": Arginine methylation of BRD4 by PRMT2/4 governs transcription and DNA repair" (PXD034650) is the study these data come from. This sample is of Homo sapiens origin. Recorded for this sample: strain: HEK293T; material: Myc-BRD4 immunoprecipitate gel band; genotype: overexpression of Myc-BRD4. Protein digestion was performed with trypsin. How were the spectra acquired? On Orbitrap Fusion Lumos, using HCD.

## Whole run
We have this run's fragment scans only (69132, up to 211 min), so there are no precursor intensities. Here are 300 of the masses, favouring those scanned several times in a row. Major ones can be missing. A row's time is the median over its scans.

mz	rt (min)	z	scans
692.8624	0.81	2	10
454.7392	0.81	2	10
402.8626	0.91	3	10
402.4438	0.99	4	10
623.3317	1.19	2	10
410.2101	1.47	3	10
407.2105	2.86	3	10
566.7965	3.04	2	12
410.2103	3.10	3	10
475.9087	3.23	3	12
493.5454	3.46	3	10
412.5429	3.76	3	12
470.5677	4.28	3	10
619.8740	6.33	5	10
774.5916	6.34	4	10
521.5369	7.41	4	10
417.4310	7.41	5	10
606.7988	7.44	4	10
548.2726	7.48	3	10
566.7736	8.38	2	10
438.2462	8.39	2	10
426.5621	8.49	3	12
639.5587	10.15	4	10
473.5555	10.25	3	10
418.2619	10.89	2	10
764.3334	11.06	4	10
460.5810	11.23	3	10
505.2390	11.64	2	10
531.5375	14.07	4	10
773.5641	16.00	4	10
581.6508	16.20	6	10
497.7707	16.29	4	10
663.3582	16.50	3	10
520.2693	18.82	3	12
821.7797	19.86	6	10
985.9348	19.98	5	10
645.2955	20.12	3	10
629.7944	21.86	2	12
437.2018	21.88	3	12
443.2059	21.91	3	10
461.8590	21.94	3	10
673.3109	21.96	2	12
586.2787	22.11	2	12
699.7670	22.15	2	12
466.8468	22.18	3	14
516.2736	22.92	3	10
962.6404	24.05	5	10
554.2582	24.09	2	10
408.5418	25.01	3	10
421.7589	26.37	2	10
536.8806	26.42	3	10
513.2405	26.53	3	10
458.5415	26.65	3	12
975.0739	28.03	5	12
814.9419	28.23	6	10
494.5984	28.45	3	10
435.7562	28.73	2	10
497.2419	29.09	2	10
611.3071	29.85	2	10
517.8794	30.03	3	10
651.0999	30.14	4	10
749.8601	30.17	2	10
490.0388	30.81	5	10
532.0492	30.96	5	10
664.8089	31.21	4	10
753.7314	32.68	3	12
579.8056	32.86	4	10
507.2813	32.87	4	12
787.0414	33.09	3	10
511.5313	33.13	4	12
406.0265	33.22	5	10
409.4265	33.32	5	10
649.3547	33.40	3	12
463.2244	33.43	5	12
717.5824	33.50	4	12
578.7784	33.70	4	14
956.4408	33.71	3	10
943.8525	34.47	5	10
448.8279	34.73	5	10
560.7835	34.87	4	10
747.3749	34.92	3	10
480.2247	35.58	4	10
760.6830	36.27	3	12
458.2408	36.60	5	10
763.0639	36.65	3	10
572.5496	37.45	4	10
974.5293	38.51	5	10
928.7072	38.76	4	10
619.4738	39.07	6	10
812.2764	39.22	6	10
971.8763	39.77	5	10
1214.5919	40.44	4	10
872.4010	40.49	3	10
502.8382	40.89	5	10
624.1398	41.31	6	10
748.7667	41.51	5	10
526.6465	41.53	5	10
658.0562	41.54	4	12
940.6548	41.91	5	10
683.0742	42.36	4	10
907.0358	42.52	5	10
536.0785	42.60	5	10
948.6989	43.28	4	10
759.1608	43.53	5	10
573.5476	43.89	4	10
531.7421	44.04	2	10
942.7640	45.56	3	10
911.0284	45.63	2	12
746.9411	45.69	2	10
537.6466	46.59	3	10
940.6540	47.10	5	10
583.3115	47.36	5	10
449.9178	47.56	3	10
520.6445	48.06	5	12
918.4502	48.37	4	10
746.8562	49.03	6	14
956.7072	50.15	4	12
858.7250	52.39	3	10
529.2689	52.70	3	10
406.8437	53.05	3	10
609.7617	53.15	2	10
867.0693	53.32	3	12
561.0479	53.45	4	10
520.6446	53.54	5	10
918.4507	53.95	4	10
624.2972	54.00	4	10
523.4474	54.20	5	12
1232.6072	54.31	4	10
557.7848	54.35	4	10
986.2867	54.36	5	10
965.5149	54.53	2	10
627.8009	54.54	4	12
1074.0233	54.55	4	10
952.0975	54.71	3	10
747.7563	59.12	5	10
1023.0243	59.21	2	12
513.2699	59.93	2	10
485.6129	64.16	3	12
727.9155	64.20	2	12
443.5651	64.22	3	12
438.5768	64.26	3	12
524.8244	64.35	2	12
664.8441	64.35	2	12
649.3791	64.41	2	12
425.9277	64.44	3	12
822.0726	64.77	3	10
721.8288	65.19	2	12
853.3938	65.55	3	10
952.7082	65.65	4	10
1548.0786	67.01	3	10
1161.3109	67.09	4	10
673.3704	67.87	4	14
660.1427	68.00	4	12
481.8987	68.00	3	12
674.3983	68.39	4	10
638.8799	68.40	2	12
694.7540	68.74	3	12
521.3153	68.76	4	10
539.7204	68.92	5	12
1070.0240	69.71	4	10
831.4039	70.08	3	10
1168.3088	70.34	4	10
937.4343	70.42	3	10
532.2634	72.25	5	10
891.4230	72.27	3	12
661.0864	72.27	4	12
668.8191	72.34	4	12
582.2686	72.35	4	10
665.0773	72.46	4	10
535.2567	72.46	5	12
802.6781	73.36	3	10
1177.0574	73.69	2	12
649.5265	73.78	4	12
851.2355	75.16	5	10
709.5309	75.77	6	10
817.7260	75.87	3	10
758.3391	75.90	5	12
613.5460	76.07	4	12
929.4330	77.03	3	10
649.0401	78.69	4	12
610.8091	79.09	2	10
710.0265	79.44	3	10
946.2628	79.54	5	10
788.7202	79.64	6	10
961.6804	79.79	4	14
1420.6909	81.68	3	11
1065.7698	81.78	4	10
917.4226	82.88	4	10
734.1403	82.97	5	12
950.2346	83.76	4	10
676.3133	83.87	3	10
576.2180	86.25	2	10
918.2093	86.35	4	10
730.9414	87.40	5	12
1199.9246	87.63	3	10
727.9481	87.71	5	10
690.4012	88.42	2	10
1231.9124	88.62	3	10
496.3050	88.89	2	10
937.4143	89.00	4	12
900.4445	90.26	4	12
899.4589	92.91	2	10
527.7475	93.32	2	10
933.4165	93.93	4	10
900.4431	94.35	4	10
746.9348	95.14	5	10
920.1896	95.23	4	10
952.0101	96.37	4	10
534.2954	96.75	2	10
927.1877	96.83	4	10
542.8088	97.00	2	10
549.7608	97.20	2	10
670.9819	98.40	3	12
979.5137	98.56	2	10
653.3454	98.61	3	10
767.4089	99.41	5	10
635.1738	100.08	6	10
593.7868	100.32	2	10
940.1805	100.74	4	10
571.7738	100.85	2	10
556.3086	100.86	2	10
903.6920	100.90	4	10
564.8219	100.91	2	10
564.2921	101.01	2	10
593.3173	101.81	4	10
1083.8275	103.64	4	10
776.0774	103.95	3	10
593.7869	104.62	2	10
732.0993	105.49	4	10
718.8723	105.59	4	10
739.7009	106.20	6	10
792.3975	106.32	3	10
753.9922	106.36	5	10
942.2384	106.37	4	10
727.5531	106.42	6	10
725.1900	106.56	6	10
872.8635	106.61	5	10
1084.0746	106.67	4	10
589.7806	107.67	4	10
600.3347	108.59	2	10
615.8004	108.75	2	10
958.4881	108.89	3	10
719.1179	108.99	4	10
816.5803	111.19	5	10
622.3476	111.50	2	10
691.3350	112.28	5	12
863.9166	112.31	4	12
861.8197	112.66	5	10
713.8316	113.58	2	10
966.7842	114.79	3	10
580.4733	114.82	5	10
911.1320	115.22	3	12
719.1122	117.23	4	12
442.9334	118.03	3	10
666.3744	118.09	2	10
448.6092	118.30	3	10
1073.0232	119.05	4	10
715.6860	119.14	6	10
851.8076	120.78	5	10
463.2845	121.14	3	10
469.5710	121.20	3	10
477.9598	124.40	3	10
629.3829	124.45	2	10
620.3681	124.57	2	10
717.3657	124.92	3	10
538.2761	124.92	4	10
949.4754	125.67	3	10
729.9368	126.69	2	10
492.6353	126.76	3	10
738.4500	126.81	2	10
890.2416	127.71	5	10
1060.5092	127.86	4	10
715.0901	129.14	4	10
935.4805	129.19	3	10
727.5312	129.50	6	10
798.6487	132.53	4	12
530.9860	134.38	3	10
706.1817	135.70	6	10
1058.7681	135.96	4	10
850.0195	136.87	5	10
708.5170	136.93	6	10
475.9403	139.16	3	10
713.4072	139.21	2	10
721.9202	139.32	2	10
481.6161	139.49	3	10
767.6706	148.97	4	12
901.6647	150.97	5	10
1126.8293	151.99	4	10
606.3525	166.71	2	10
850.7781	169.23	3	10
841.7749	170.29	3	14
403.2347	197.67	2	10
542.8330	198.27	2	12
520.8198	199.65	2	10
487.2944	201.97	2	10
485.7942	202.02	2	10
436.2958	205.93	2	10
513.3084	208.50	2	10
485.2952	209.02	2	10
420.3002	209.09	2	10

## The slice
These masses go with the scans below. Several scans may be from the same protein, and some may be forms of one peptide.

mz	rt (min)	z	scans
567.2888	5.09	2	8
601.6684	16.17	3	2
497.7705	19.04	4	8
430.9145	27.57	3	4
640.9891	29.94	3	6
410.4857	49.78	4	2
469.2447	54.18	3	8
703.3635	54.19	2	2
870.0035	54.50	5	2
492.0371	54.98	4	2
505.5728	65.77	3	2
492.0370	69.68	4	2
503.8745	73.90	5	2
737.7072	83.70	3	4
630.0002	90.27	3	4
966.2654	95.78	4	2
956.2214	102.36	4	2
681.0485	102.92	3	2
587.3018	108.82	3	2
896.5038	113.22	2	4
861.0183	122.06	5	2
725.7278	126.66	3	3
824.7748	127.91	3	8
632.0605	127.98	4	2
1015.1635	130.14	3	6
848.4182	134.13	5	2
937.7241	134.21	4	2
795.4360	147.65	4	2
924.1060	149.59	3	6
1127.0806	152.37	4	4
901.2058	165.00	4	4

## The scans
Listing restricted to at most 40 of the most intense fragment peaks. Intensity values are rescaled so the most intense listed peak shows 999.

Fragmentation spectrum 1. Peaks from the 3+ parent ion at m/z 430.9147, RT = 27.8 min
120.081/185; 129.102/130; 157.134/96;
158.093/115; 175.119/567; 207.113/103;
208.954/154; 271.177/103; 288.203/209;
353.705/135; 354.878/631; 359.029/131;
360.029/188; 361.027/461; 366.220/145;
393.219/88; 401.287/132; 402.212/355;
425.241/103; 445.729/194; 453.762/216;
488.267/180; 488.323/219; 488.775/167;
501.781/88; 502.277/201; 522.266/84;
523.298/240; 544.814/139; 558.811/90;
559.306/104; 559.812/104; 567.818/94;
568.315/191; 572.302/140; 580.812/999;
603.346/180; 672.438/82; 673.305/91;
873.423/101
Marked peaks: y1 (175.119); y2 (288.203); y3 (401.287); y4 (488.323); y5 (603.346); y7++ (453.762); y8+++ (354.878); y9+++ (393.219); b6++ (402.212); b7++ (445.729); b9++ (558.811); y1-NH3 (158.093); y2-NH3 (271.177); y8-NH3++ (523.298); y9-NH3++ (580.812); b7-NH3 (873.423); prec-NH3+++ (425.241); immonium F (120.081)
ID: LDRFRDSILR (0.99)
Protein: Fatty acid synthase (FASN, P49327)

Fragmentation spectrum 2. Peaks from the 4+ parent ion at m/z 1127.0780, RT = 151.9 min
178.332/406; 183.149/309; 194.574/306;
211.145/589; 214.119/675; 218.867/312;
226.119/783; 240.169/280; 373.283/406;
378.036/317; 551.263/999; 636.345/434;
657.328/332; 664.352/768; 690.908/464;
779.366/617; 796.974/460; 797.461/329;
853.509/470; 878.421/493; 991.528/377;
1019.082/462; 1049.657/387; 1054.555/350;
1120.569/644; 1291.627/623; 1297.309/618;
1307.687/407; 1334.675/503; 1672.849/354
Marked peaks: y3 (373.283); b5 (551.263); b6 (664.352); b7 (779.366); b8 (878.421); b9 (991.528); b10 (1120.569); b12 (1291.627)
ID: LGEHNIDVLEGNEQFINAAK[Methyl]IITHPNFNGNTLDNDIM[Oxidation]LIK (0.60) / other (0.40)
Protein: Trypsin (P00761, Sus scrofa), a common contaminant, if the peptide is right

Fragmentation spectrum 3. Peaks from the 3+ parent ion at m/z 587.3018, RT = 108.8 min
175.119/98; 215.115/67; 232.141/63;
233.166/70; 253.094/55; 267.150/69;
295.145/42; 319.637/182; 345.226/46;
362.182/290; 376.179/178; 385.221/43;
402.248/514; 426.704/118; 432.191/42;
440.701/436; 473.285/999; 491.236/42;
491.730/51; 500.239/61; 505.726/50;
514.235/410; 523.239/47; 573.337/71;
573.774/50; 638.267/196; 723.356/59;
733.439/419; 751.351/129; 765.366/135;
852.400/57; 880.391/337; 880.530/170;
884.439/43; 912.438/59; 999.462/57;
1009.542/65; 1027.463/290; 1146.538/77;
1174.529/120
Marked peaks: y1 (175.119); y2 (232.141); y3 (345.226); y4 (402.248); y5 (473.285); y7 (733.439); y9 (1009.542); b2 (253.094); b5 (638.267); b5++ (319.637); b6 (751.351); b6++ (376.179); b7 (880.391); b7++ (440.701); b8 (1027.463); b8++ (514.235); b9 (1174.529); y2-NH3 (215.115); y4-NH3 (385.221); b7-NH3++ (432.191); b8-NH3++ (505.726); a6 (723.356); a7 (852.400); a8 (999.462); a9 (1146.538); int FF-CO (267.150); int FF (295.145); int HRDN (523.239)
ID: DHRDNLEFFLAGIGR (0.99)
Protein: Fatty acid synthase (FASN, P49327)

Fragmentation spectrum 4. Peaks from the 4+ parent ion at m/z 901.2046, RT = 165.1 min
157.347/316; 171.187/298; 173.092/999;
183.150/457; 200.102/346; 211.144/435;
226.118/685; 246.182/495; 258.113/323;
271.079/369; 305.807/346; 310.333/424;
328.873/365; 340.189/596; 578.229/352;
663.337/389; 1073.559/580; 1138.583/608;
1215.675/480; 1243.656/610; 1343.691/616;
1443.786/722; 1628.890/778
Marked peaks: y2 (246.182); y14 (1628.890); y19++ (1073.559); b2 (173.092); b3-H2O (226.118); int PLE (340.189)
ID: TAAQKAQEAC[Carbamidomethyl]GPLEMDSALSVVQNLEKDLQEVK selected as M+1 (0.60) / other (0.40)
Protein: Talin-1 (TLN1, Q9Y490), if the peptide is right

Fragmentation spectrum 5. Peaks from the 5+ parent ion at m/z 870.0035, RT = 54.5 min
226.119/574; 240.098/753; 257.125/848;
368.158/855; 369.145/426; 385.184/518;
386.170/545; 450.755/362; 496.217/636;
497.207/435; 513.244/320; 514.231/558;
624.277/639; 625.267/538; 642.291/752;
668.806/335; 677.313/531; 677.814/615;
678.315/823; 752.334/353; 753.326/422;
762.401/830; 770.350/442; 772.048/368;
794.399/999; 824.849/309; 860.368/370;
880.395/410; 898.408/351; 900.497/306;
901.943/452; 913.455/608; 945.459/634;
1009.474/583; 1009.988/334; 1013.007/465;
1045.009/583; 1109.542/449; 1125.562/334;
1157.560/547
Marked peaks: -
ID: no peptide assigned

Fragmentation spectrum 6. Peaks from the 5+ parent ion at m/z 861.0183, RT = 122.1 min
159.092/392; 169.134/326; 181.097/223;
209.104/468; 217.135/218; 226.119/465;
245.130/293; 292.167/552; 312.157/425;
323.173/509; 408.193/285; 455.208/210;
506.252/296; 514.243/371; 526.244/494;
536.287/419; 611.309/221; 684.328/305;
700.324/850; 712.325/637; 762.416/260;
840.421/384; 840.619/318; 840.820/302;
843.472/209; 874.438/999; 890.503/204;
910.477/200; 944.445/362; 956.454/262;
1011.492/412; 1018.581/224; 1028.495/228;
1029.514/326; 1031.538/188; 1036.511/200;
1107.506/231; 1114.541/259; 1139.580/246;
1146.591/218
Marked peaks: b2 (209.104); b5 (514.243); b6 (700.324); b8 (944.445); b9 (1107.506); int PVD (312.157); int PFY (408.193); int PFYK (536.287); immonium W (159.092)
ID: HAAYAWPFYKPVDAEALELHDY[Phospho]HDIIKHPMDLSTVK (0.25) / other (0.75)
Protein: Bromodomain-containing protein 3 (BRD3, Q15059), if the peptide is right

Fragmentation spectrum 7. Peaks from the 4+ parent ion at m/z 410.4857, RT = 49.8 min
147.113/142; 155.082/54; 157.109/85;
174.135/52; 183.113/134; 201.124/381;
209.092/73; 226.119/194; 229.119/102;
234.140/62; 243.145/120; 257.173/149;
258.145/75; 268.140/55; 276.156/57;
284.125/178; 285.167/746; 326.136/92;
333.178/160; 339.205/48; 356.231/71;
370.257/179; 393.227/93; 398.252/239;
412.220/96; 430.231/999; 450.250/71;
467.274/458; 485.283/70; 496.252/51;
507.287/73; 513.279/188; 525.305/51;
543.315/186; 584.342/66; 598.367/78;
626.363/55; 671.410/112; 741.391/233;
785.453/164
Marked peaks: y1 (147.113); y2 (276.156); y3 (333.178); y4 (430.231); y5 (543.315); b2 (285.167); b3 (398.252); b4 (485.283); b4++ (243.145); b5 (598.367); y2-H2O (258.145); y4-H2O (412.220); y5-H2O (525.305); b2-NH3 (268.140); b4-H2O (467.274); b4-H2O++ (234.140); a2 (257.173); a3 (370.257); int PG (155.082); int LS-H2O (183.113); int LS (201.124); int LD (229.119); int PGE (284.125)
ID: RQLSLDINRLPGEK (0.90)
Protein: Bromodomain-containing protein 3 (BRD3, Q15059)

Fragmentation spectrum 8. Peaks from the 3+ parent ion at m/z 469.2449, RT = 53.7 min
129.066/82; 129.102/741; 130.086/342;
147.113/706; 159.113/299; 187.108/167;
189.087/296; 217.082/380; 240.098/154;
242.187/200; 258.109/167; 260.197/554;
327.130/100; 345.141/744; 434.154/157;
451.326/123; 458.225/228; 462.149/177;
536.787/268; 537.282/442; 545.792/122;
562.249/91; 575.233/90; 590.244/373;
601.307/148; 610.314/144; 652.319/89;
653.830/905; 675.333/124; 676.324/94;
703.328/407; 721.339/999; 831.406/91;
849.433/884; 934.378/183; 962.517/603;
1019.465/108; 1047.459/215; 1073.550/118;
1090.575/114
Marked peaks: y1 (147.113); y7 (849.433); y8 (962.517); y9 (1090.575); y9++ (545.792); y10++ (610.314); y11++ (653.830); b2 (187.108); y1-H2O (129.102); y1-NH3 (130.086); y9-NH3 (1073.550); y9-NH3++ (537.282); y10-H2O++ (601.307); a2 (159.113); int SE-CO (189.087); int SE (217.082); int EQ-H2O (240.098); int EQ (258.109); int SEQ-H2O (327.130); int SEQ (345.141); int SEQL (458.225)
ID: VSEQLQAKM[Oxidation]PMK (0.90) / VSEQLQAKMPM[Oxidation]K (0.10)
Positional isomers that this scan does not fully resolve.
Protein: G2/mitotic-specific cyclin-B1 (CCNB1, P14635)

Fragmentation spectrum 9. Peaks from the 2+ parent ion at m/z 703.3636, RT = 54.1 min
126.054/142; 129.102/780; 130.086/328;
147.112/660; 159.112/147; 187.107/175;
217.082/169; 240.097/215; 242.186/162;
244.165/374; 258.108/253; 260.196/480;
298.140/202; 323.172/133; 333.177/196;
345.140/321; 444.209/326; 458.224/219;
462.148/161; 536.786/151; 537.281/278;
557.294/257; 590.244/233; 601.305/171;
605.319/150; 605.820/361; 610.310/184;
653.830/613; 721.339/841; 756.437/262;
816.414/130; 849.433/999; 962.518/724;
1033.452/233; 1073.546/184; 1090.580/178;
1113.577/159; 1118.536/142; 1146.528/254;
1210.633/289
The same neutral mass as scan 8, at another charge and at about the same time. Recurring here: that scan's b2, y1, y7, y8, y9, y10++ and y11++.
Marked peaks: y1 (147.112); y7 (849.433); y8 (962.518); y9 (1090.580); y10++ (610.310); y11++ (653.830); b2 (187.107); b4 (444.209); b5 (557.294); y1-H2O (129.102); y1-NH3 (130.086); y9-NH3 (1073.546); y9-NH3++ (537.281); y10-H2O++ (601.305); b3-H2O (298.140); a2 (159.112); int SE (217.082); int EQ-H2O (240.097); int EQ (258.108); int SEQ (345.140); int SEQL (458.224)
ID: VSEQLQAKM[Oxidation]PMK (0.85) / VSEQLQAKMPM[Oxidation]K (0.15)
Positional isomers that this scan does not fully resolve.
Protein: G2/mitotic-specific cyclin-B1 (CCNB1, P14635)

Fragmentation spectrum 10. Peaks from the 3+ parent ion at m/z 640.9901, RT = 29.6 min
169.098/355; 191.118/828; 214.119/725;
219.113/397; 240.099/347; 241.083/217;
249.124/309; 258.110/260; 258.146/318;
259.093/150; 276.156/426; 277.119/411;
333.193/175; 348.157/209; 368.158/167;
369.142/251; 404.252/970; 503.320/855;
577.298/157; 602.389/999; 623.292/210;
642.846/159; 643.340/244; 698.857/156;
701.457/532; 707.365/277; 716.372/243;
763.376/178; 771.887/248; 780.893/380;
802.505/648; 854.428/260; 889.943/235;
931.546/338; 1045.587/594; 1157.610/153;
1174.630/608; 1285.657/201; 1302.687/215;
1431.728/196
Marked peaks: y2 (276.156); y3 (404.252); y4 (503.320); y5 (602.389); y6 (701.457); y7 (802.505); y8 (931.546); y9 (1045.587); y10 (1174.630); y11 (1302.687); y12 (1431.728); y12++ (716.372); y13++ (780.893); y14++ (854.428); y15++ (889.943); b3 (214.119); y2-H2O (258.146); y10-NH3 (1157.610); y11-NH3 (1285.657); y11-H2O++ (642.846); y11-NH3++ (643.340); y12-H2O++ (707.365); y13-H2O++ (771.887); int AF-CO (191.118); int AF (219.113); int EQ-H2O (240.099); int EE-H2O (241.083); int FE-CO (249.124); int EQ (258.110); int EE (259.093); int FE (277.119); int AFE (348.157)
ID: AAAFEEQENETVVVKEK (0.99)
Protein: Talin-1 (TLN1, Q9Y490)

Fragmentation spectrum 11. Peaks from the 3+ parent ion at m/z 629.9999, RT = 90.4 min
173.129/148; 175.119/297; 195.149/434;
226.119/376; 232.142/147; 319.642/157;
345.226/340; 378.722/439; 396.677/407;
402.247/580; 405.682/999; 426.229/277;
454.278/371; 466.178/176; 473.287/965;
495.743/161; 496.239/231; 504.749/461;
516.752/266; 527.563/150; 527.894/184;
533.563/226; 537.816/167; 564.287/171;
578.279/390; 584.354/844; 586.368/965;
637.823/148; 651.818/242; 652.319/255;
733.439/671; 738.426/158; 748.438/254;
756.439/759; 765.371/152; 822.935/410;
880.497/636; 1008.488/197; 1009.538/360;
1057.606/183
Against scan 3, this peptide measures about 128.09 Da heavier. Recurring here: scan 3's y1, y2, y3, y4, y5, y7 and y9. Shifted by that mass, divided by the ion's charge: that scan's b7 to 1008.488 (b8 here), b7++ to 504.749 (b8++ here), b8++ to 578.279 (b9++ here).
Marked peaks: y1 (175.119); y2 (232.142); y3 (345.226); y4 (402.247); y5 (473.287); y6 (586.368); y7 (733.439); y8 (880.497); y9 (1009.538); y14++ (822.935); b5 (652.319); b8 (1008.488); b8++ (504.749); b9++ (578.279); b10++ (651.818); b2-H2O (226.119); b8-H2O++ (495.743); b8-NH3++ (496.239)
ID: KDHRDNLEFFLAGIGR (0.99)
Protein: Fatty acid synthase (FASN, P49327)

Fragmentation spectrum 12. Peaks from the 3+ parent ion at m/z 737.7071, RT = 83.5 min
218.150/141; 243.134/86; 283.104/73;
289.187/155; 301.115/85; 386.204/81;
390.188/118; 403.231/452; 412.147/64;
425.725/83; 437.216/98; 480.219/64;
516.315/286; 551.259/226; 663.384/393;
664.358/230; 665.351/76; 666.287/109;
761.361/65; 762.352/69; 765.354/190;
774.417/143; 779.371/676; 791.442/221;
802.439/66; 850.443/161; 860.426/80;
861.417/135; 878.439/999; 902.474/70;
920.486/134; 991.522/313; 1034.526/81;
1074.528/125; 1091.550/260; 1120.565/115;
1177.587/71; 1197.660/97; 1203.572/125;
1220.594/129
Marked peaks: y2 (218.150); y3 (289.187); y4 (403.231); y5 (516.315); y6 (663.384); y7 (791.442); y8 (920.486); y9 (1034.526); y10 (1091.550); y11 (1220.594); b4 (437.216); b5 (551.259); b7 (779.371); b7++ (390.188); b8 (878.439); b9 (991.522); b10 (1120.565); b11 (1177.587); y4-NH3 (386.204); y7-NH3 (774.417); y8-H2O (902.474); y10-NH3 (1074.528); y11-NH3 (1203.572); b7-H2O (761.361); b8-H2O (860.426); b8-NH3 (861.417); a8 (850.443); int LE (243.134); int EGN-H2O (283.104); int EGN (301.115); int HNID (480.219)
ID: LGEHNIDVLEGNEQFINAAK (0.99)
Protein: Trypsin (P00761, Sus scrofa), a common contaminant

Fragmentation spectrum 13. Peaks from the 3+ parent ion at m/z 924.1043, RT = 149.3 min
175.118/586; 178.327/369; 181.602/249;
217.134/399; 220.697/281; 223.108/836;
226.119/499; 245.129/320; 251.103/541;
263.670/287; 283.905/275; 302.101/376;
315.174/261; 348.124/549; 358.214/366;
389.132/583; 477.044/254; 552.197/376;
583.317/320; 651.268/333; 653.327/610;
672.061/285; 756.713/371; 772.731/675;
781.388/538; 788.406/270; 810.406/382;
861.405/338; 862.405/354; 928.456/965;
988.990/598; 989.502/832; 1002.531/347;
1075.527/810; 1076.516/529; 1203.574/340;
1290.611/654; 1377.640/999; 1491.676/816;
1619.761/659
Marked peaks: y1 (175.118); y5 (653.327); y6 (781.388); y7 (928.456); y8 (1075.527); y9 (1203.574); y10 (1290.611); y11 (1377.640); y12 (1491.676); y13 (1619.761); y13++ (810.406); y16++ (988.990); b2 (251.103); b5 (552.197); b3-H2O (348.124); a2 (223.108); int PF-CO (217.134); int PF (245.129); int DAD (302.101); int PFL (358.214); int SDAD (389.132)
ID: YSDADIEPFLKNSSQFFQSYVER (0.99)
Protein: Cytoskeleton-associated protein 5 (CKAP5, Q14008)

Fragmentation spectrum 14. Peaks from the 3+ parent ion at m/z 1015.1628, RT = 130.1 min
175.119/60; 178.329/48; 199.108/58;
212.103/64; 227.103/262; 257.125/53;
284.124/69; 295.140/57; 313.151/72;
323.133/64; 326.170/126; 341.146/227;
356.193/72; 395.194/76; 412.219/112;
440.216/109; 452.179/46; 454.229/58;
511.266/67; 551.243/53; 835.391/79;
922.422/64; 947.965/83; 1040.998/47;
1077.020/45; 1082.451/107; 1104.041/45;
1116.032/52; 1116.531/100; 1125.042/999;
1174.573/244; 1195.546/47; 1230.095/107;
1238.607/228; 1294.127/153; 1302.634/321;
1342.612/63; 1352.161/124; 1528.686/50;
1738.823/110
Marked peaks: y1 (175.119); y7 (835.391); y8 (922.422); y9 (1082.451); y10 (1195.546); y11 (1342.612); y12 (1528.686); y14 (1738.823); y15++ (947.965); y17++ (1040.998); y19++ (1125.042); y20++ (1174.573); y21++ (1238.607); y22++ (1302.634); y23++ (1352.161); b3 (212.103); b4 (341.146); b5 (440.216); y19-H2O++ (1116.032); y19-NH3++ (1116.531); y21-NH3++ (1230.095); y22-NH3++ (1294.127); b4-H2O (323.133); b6-NH3 (551.243); a4 (313.151); a5 (412.219); int PE-CO (199.108); int PE (227.103); int QQ (257.125); int GPE (284.124); int PEV (326.170); int VQQ (356.193); int PEVQ (454.229); int PAGER (511.266)
ID: GGPEVQQVPAGERPLWFIC[Carbamidomethyl]SGMGTQWR (0.99)
Protein: Fatty acid synthase (FASN, P49327)

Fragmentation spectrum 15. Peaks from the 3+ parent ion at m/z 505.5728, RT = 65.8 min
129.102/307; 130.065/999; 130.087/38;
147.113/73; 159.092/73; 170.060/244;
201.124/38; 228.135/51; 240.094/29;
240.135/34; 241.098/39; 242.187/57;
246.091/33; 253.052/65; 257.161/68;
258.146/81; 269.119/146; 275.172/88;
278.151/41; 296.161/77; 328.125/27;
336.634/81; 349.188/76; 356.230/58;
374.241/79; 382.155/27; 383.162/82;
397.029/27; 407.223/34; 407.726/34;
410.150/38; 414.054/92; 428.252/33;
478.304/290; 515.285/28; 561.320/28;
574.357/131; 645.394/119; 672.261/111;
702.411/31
Marked peaks: -
ID: unknown

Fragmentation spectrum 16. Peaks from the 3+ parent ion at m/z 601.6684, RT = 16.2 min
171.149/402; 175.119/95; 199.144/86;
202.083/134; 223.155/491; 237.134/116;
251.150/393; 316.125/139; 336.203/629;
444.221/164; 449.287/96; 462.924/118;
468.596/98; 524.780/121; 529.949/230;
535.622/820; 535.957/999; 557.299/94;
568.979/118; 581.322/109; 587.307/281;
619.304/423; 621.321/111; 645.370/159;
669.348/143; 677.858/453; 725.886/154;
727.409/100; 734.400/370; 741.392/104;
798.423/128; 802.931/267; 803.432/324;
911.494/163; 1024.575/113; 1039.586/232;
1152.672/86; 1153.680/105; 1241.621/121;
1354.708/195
Marked peaks: -
ID: unassigned

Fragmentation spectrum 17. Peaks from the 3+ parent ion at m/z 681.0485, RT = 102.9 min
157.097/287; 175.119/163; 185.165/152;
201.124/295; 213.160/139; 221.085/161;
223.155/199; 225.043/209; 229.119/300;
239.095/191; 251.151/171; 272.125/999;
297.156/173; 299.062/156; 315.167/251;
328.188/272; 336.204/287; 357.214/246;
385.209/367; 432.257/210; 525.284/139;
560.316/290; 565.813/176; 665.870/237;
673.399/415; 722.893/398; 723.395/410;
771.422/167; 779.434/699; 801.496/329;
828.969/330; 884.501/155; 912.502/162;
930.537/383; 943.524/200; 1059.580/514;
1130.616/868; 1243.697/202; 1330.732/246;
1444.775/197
Marked peaks: y1 (175.119); y4 (432.257); y5 (560.316); y6 (673.399); y7 (801.496); y8 (930.537); y9 (1059.580); y10 (1130.616); y10++ (565.813); y11 (1243.697); y12 (1330.732); y12++ (665.870); y13 (1444.775); y13++ (722.893); y14++ (779.434); y15++ (828.969); b2 (157.097); b3 (272.125); b4 (385.209); a4 (357.214); int LV-CO (185.165); int SL (201.124); int LV (213.160); int DL (229.119); int LNS-H2O (297.156); int LNS (315.167); int VDL (328.188); y13++ isotope (723.395)
ID: GVDLVLNSLAEEKLQASVR (0.99)
Protein: Fatty acid synthase (FASN, P49327)

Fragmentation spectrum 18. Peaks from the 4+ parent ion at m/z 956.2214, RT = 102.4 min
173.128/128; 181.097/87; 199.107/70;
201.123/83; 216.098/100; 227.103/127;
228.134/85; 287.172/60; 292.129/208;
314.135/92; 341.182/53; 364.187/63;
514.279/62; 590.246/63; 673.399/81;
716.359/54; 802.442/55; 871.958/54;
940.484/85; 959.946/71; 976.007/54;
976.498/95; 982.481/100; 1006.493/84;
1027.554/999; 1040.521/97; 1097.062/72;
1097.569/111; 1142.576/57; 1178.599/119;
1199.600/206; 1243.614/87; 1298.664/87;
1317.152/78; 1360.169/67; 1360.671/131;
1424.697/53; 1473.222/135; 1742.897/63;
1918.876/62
Marked peaks: y6 (673.399); y7 (802.442); y9 (1027.554); y9++ (514.279); y10 (1142.576); y11 (1199.600); y12 (1298.664); y17 (1742.897); y17++ (871.958); y18++ (940.484); y19++ (976.007); y20++ (1040.521); y21++ (1097.062); y22++ (1178.599); y25++ (1360.169); y26++ (1424.697); y27++ (1473.222); y27+++ (982.481); b2 (201.123); b3 (364.187); a2 (173.128); int PE-CO (199.107); int QS (216.098); int PE (227.103); int LN (228.134); int GTK (287.172); int YQ (292.129); int PES (314.135); int PESFE (590.246); y21++ isotope (1097.569); y25++ isotope (1360.671)
ID: SLYQSAGVAPESFEYIEAHGTGTKVGDPQELNGITR (0.90)
Protein: Fatty acid synthase (FASN, P49327)

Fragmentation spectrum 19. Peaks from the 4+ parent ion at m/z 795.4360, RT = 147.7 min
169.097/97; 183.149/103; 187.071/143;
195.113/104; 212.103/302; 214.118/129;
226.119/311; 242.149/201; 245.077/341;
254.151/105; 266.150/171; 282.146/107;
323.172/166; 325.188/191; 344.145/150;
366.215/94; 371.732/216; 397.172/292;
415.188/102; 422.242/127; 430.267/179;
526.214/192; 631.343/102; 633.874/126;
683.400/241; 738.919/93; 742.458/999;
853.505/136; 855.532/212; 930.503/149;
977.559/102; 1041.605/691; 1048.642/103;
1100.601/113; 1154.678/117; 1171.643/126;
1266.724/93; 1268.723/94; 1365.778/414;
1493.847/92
Marked peaks: y7 (742.458); y7++ (371.732); y8 (855.532); y10 (1041.605); y11 (1154.678); y12 (1268.723); y13 (1365.778); y13++ (683.400); y14 (1493.847); b2 (187.071); b4 (415.188); y14-NH3++ (738.919); b3-H2O (282.146); b4-H2O (397.172); b5-H2O (526.214); int PN (212.103); int QP (226.119); int IQ (242.149); int DE (245.077); int PNI (325.188); int DEV (344.145)
ID: EGLDEVAGIINDAKFIQPNIGELPTALKGR (0.90)
Protein: Cytoskeleton-associated protein 5 (CKAP5, Q14008)

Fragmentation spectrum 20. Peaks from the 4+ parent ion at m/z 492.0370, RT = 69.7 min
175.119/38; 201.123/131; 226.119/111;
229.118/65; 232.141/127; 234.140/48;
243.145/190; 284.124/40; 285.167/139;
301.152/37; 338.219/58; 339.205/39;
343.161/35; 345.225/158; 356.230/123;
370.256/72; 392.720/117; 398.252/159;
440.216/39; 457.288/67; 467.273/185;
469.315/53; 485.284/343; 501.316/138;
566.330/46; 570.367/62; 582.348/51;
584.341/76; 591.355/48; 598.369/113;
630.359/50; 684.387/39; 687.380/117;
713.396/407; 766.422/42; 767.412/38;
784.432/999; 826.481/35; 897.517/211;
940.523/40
Compared with scan 7, the neutral mass is about 326.21 Da heavier. Shared peaks include that scan's b2, b3, b4, b4++ and b5.
Marked peaks: y1 (175.119); y2 (232.141); y3 (345.225); y12++ (684.387); b2 (285.167); b3 (398.252); b4 (485.284); b4++ (243.145); b5 (598.369); b6 (713.396); b7 (826.481); b8 (940.523); b4-H2O (467.273); b4-H2O++ (234.140); a3 (370.256); a4 (457.288); int LS (201.123); int LD (229.118); int PGE (284.124); int DIN (343.161)
ID: RQLSLDINRLPGEKLGR (0.90)
Protein: Bromodomain-containing protein 3 (BRD3, Q15059)

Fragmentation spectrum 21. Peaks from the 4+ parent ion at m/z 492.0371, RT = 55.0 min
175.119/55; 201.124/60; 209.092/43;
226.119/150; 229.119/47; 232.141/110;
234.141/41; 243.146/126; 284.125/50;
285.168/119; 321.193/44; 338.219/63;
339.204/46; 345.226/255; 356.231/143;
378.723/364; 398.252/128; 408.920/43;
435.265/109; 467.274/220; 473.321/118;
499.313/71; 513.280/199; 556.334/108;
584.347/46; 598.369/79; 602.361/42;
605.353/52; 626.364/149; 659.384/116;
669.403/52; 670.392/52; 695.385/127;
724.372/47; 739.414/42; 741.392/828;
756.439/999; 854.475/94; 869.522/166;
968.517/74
Same precursor as scan 20, but 15 min earlier. Shared peaks include that scan's b2, b3, b4++, b5, y1, y2 and y3.
Marked peaks: y1 (175.119); y2 (232.141); y3 (345.226); y4 (473.321); y5 (602.361); y6 (659.384); y7 (756.439); y7++ (378.723); y8 (869.522); y8++ (435.265); b2 (285.168); b3 (398.252); b4++ (243.146); b5 (598.369); b10++ (605.353); y5-H2O (584.347); y6-H2O++ (321.193); y7-NH3 (739.414); b4-H2O (467.274); b4-H2O++ (234.141); b6-H2O (695.385); int LS (201.124); int LD (229.119); int PGE (284.125)
ID: RQLSLDINRLPGEKLGR (0.90)
Protein: Bromodomain-containing protein 3 (BRD3, Q15059)

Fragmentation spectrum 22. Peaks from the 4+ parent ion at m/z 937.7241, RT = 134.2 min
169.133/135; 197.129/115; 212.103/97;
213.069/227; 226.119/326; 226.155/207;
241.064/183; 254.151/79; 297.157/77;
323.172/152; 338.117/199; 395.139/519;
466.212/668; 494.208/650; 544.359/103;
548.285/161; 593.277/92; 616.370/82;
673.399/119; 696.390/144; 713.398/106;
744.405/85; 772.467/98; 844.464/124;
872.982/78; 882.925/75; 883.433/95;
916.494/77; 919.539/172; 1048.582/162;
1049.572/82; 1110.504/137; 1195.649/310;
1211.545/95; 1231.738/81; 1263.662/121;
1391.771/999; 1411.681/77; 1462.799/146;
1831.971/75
Marked peaks: y4 (544.359); y5 (673.399); y6 (772.467); y7 (919.539); y8 (1048.582); y9 (1195.649); y11 (1391.771); y11++ (696.390); y12 (1462.799); y14++ (844.464); y15++ (872.982); y16 (1831.971); y16++ (916.494); b2 (241.064); b3 (338.117); b4 (395.139); b5 (494.208); b6 (593.277); a2 (213.069); a5 (466.212); int VP-CO (169.133); int VP (197.129); int PQ (226.119); int PGV (254.151); int PQA (297.157)
ID: C[Pyro-carbamidomethyl]PPGVVPAC[Carbamidomethyl]HNSKDTVTISGPQAPVFEFVEQLRK (0.40) / other (0.60)
Protein: Fatty acid synthase (FASN, P49327), if the peptide is right

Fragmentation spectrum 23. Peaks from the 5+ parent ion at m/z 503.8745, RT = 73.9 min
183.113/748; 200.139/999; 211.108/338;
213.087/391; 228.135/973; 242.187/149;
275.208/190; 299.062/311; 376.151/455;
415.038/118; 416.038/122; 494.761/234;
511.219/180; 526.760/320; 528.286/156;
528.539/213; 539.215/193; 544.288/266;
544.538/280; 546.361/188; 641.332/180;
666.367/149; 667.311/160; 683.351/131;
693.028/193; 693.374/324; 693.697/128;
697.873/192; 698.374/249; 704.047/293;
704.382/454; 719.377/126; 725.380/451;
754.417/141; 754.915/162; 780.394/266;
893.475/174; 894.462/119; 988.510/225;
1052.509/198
Marked peaks: y2 (275.208); y5 (546.361); y9 (1052.509); y9++ (526.760); b2 (228.135); y9-CH4SO (988.510); y9-CH4SO++ (494.761); b2-NH3 (211.108); a2 (200.139); int PDY (376.151)
ID: LNLPDYHK[Methyl]IIKNPM[Oxidation]DM[Oxidation]GTIKK (0.55) / LNLPDYHKIIK[Methyl]NPM[Oxidation]DM[Oxidation]GTIKK (0.35)
Positional isomers that this scan does not fully resolve.
Protein: Bromodomain-containing protein 3 (BRD3, Q15059)

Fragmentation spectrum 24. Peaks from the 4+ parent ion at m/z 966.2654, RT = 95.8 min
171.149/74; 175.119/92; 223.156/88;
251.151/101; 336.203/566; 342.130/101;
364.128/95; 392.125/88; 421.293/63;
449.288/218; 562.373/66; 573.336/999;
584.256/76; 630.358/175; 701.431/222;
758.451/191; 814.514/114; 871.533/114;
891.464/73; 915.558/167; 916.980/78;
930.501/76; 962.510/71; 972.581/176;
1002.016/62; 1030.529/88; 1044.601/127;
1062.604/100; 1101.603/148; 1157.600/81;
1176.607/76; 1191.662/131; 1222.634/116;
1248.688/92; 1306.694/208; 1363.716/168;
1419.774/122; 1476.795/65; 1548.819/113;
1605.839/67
Marked peaks: y1 (175.119); b3 (336.203); b4 (449.288); b5 (562.373); b9 (1062.604); b13++ (758.451); b8-H2O (915.558); b9-H2O (1044.601); a2 (171.149); a4 (421.293); int PDE (342.130); int PDEIE (584.256)
ID: VVHIIQSREPSLRDSNPDEIEIDFETLK[Methyl]PTTLR (0.35) / VVHIIQSREPSLR[Methyl]DSNPDEIEIDFETLKPTTLR (0.20) / other (0.45)
Positional isomers that this scan does not fully resolve.
Protein: Bromodomain-containing protein 3 (BRD3, Q15059), if the peptide is right

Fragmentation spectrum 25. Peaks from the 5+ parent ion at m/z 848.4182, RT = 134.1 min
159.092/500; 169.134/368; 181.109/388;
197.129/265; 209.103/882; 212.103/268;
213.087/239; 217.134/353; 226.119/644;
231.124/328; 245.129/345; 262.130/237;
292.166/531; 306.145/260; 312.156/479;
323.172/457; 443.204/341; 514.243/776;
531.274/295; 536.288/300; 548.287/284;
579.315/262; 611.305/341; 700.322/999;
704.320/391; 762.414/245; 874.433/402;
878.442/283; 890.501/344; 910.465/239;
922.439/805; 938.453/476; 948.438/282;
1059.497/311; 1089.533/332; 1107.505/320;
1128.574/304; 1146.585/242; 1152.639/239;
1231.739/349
Marked peaks: b2 (209.103); b4 (443.204); b5 (514.243); b6 (700.322); b9 (1107.505); b3-H2O (262.130); a2 (181.109); int AAY (306.145); int PVD (312.156); int PFYK (536.288); immonium W (159.092)
ID: HAAYAWPFYKPVDAEALELHDYHDIIKHPM[Oxidation]DLSTVK selected as M+1 (0.60) / other (0.40)
Protein: Bromodomain-containing protein 3 (BRD3, Q15059), if the peptide is right

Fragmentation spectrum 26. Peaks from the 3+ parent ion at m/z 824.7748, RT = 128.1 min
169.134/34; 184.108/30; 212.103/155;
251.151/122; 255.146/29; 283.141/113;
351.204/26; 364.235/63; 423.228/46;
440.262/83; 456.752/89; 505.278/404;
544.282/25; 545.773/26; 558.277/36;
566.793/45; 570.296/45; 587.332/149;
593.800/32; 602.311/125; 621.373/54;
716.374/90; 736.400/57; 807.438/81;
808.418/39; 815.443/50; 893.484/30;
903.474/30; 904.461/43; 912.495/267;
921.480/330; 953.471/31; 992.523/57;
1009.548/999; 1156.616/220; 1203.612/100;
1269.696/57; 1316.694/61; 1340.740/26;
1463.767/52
Marked peaks: y4 (440.262); y5 (587.332); y6 (716.374); y7 (815.443); y8 (912.495); y8++ (456.752); y9 (1009.548); y9++ (505.278); y10 (1156.616); y11 (1269.696); y12 (1340.740); b2 (251.151); b3 (364.235); b6 (621.373); b7 (736.400); b8 (807.438); b9 (921.480); b11++ (566.793); b12 (1203.612); b12++ (602.311); b13 (1316.694); b14 (1463.767); y2-NH3 (255.146); y9-NH3 (992.523); b9-H2O (903.474); b9-NH3 (904.461); b11-NH3++ (558.277); b12-NH3++ (593.800); a9 (893.484); int NP-CO (184.108); int NP (212.103); int ANP (283.141); int PPVE (423.228); int PPVEF (570.296)
ID: LHLSGIDANPNALFPPVEFPAPR (0.99)
Protein: Fatty acid synthase (FASN, P49327)

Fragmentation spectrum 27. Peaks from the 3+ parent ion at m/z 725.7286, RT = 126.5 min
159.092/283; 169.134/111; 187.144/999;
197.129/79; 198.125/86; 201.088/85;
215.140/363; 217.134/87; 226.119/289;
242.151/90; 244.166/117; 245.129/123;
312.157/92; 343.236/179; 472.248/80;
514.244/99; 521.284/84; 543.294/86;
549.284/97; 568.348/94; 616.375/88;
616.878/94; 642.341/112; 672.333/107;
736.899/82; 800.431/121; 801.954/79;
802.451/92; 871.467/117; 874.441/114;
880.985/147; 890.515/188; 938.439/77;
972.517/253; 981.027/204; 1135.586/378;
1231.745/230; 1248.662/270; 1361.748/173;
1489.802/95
Marked peaks: y2 (244.166); y5 (472.248); y6 (543.294); y7 (672.333); y8 (800.431); y9 (871.467); y10 (972.517); y11 (1135.586); y12 (1248.662); y13 (1361.748); y14 (1489.802); y15++ (801.954); y19++ (981.027); b2 (215.140); b17++ (880.985); y14-NH3++ (736.899); b2-H2O (197.129); a2 (187.144); int AE (201.088); int LQ (242.151); y15++ isotope (802.451)
ID: TLAESALQLLYTAKEAGGNPK (0.99)
Protein: Talin-1 (TLN1, Q9Y490)

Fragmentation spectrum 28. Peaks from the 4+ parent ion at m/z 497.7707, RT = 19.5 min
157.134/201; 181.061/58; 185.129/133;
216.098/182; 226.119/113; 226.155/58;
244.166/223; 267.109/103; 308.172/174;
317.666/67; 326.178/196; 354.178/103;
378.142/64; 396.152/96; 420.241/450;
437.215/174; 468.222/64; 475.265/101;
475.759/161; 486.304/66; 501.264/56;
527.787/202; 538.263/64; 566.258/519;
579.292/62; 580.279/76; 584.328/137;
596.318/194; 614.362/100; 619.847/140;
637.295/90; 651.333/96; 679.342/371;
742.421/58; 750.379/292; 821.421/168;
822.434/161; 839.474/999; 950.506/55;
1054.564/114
Marked peaks: -
ID: no reliable match

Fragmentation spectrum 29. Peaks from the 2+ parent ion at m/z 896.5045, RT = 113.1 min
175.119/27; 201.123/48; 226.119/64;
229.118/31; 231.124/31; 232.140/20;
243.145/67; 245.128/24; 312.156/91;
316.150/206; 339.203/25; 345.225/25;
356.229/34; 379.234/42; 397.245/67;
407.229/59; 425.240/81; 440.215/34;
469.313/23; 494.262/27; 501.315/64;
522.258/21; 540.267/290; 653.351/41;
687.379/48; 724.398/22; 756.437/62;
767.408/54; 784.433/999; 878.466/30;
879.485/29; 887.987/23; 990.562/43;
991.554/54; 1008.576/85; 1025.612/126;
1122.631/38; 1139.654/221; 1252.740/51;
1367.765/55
Relative to scan 20, this peptide measures about 173.12 Da lighter. The peaks in common include that scan's y1, y2 and y3. Moved by the same mass: that scan's b4 to 312.156 (b3 here), b5 to 425.240 (b4 here), b6 to 540.267 (b5 here), b7 to 653.351 (b6 here).
Marked peaks: y1 (175.119); y2 (232.140); y3 (345.225); y7 (756.437); y9 (1025.612); y10 (1139.654); y11 (1252.740); y12 (1367.765); b3 (312.156); b4 (425.240); b5 (540.267); b6 (653.351); b13++ (724.398); y10-NH3 (1122.631); b4-H2O (407.229); b5-H2O (522.258); a4 (397.245); prec-NH3++ (887.987); int LS (201.123); int LD (229.118); int SLD (316.150)
ID: [Gln->pyro-Glu]-QLSLDINRLPGEKLGR (0.99)
Protein: Bromodomain-containing protein 3 (BRD3, Q15059)

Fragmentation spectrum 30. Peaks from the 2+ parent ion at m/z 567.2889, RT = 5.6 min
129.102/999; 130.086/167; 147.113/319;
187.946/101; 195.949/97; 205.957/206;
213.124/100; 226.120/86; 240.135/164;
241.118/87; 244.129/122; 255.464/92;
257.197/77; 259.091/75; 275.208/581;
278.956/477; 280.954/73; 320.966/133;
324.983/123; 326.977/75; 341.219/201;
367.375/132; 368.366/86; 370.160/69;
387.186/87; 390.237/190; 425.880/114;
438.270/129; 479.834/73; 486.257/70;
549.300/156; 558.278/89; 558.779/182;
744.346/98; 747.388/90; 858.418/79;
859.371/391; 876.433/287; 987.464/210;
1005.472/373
Marked peaks: y1 (147.113); y6 (747.388); y7 (876.433); y8 (1005.472); b3 (387.186); b7 (858.418); b8 (987.464); y1-H2O (129.102); y1-NH3 (130.086); b2-H2O (240.135); b2-NH3 (241.118); b3-NH3 (370.160); prec-H2O++ (558.278); prec-NH3++ (558.779)
ID: KEEK[Methyl]EAEEK (0.90)
Protein: Complexin-2 (CPLX2, Q6PUV4)

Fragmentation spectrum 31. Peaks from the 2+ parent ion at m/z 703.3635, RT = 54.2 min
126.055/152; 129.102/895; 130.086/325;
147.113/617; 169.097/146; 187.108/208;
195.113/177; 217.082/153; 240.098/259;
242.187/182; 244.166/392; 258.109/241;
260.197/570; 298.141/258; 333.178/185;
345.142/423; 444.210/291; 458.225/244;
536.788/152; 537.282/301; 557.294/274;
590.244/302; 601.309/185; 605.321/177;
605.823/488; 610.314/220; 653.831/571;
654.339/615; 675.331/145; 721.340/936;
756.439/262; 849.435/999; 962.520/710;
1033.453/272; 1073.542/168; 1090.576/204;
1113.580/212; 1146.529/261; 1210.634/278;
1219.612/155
Same precursor as scan 9 and at about the same time. Shared peaks include that scan's b4, b5, y1, y7, y8, y9, y10++ and y11++.
Marked peaks: y1 (147.113); y7 (849.435); y8 (962.520); y9 (1090.576); y10 (1219.612); y10++ (610.314); y11++ (653.831); b2 (187.108); b4 (444.210); b5 (557.294); y1-H2O (129.102); y1-NH3 (130.086); y9-NH3 (1073.542); y9-NH3++ (537.282); y10-H2O++ (601.309); b2-H2O (169.097); b3-H2O (298.141); int SE (217.082); int EQ-H2O (240.098); int EQ (258.109); int SEQ (345.142); int SEQL (458.225)
ID: VSEQLQAKM[Oxidation]PMK (0.85) / VSEQLQAKMPM[Oxidation]K (0.15)
Positional isomers that this scan does not fully resolve.
Protein: G2/mitotic-specific cyclin-B1 (CCNB1, P14635)

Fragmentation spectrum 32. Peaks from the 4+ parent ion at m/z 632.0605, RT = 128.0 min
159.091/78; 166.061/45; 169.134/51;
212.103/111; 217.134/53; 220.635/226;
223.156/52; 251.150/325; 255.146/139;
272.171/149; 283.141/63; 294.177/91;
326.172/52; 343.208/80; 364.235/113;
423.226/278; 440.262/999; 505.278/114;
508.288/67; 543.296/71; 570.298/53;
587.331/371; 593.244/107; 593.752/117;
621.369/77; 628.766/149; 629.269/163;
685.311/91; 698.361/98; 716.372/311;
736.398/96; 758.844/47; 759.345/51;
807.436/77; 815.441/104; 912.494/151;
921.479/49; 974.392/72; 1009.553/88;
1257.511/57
Marked peaks: -
ID: no reliable match

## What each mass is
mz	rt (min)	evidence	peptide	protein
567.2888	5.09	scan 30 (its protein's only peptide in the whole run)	KEEK[Methyl]EAEEK	CPLX2 (rests on one peptide)
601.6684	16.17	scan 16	no label	-
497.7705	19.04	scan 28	no label	-
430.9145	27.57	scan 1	LDRFRDSILR	FASN
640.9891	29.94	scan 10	AAAFEEQENETVVVKEK	TLN1
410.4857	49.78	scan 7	RQLSLDINRLPGEK	BRD3
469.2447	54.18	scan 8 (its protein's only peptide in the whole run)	VSEQLQAKM[Oxidation]PMK (site uncertain)	CCNB1 (rests on one peptide)
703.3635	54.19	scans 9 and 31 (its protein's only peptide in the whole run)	VSEQLQAKM[Oxidation]PMK (site uncertain)	CCNB1 (rests on one peptide)
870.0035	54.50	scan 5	no label	-
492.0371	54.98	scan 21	RQLSLDINRLPGEKLGR	BRD3
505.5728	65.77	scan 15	no label	-
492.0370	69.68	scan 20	RQLSLDINRLPGEKLGR	BRD3
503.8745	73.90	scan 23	LNLPDYHK[Methyl]IIKNPM[Oxidation]DM[Oxidation]GTIKK (site uncertain)	BRD3
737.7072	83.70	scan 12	LGEHNIDVLEGNEQFINAAK	Trypsin (P00761) of Sus scrofa, a contaminant
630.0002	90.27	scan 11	KDHRDNLEFFLAGIGR	FASN
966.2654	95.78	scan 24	VVHIIQSREPSLRDSNPDEIEIDFETLK[Methyl]PTTLR (only a guess)	BRD3, if the peptide is right
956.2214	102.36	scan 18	SLYQSAGVAPESFEYIEAHGTGTKVGDPQELNGITR	FASN
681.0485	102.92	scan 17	GVDLVLNSLAEEKLQASVR	FASN
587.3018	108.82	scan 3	DHRDNLEFFLAGIGR	FASN
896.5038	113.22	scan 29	[Gln->pyro-Glu]-QLSLDINRLPGEKLGR	BRD3
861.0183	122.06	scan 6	HAAYAWPFYKPVDAEALELHDY[Phospho]HDIIKHPMDLSTVK (only a guess)	BRD3, if the peptide is right
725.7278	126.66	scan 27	TLAESALQLLYTAKEAGGNPK	TLN1
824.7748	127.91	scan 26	LHLSGIDANPNALFPPVEFPAPR	FASN
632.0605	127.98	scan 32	no label	-
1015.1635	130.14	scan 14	GGPEVQQVPAGERPLWFIC[Carbamidomethyl]SGMGTQWR	FASN
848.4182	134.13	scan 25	HAAYAWPFYKPVDAEALELHDYHDIIKHPM[Oxidation]DLSTVK selected as M+1 (uncertain)	BRD3, if the peptide is right
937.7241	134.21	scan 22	C[Pyro-carbamidomethyl]PPGVVPAC[Carbamidomethyl]HNSKDTVTISGPQAPVFEFVEQLRK (only a guess)	FASN, if the peptide is right
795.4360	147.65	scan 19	EGLDEVAGIINDAKFIQPNIGELPTALKGR	CKAP5
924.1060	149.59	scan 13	YSDADIEPFLKNSSQFFQSYVER	CKAP5
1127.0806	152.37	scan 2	LGEHNIDVLEGNEQFINAAK[Methyl]IITHPNFNGNTLDNDIM[Oxidation]LIK (uncertain)	Trypsin (P00761) of Sus scrofa, a contaminant, if the peptide is right
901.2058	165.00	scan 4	TAAQKAQEAC[Carbamidomethyl]GPLEMDSALSVVQNLEKDLQEVK selected as M+1 (uncertain)	TLN1, if the peptide is right

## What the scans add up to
- Scans 1, 3, 11, 14, 17, 18 and 26: 7 peptides of Fatty acid synthase (FASN, P49327). These scans cover residues 275-310, 478-504, 513-522, 787-825 and 1740-1758 of its 2511 residues. Scan 22 may belong here too.
- Scans 7, 20, 21, 23 and 29: 4 peptides of Bromodomain-containing protein 3 (BRD3, Q15059). These scans cover residues 68-88 and 578-594 of its 726 residues. Scans 6, 24 and 25 may belong here too.
- Scans 10 and 27: 2 peptides of Talin-1 (TLN1, Q9Y490). These scans cover residues 1767-1787 and 2477-2493 of its 2541 residues. Scan 4 may belong here too.
- Scans 13 and 19: 2 peptides of Cytoskeleton-associated protein 5 (CKAP5, Q14008). These scans cover residues 879-908 and 1860-1882 of its 2032 residues.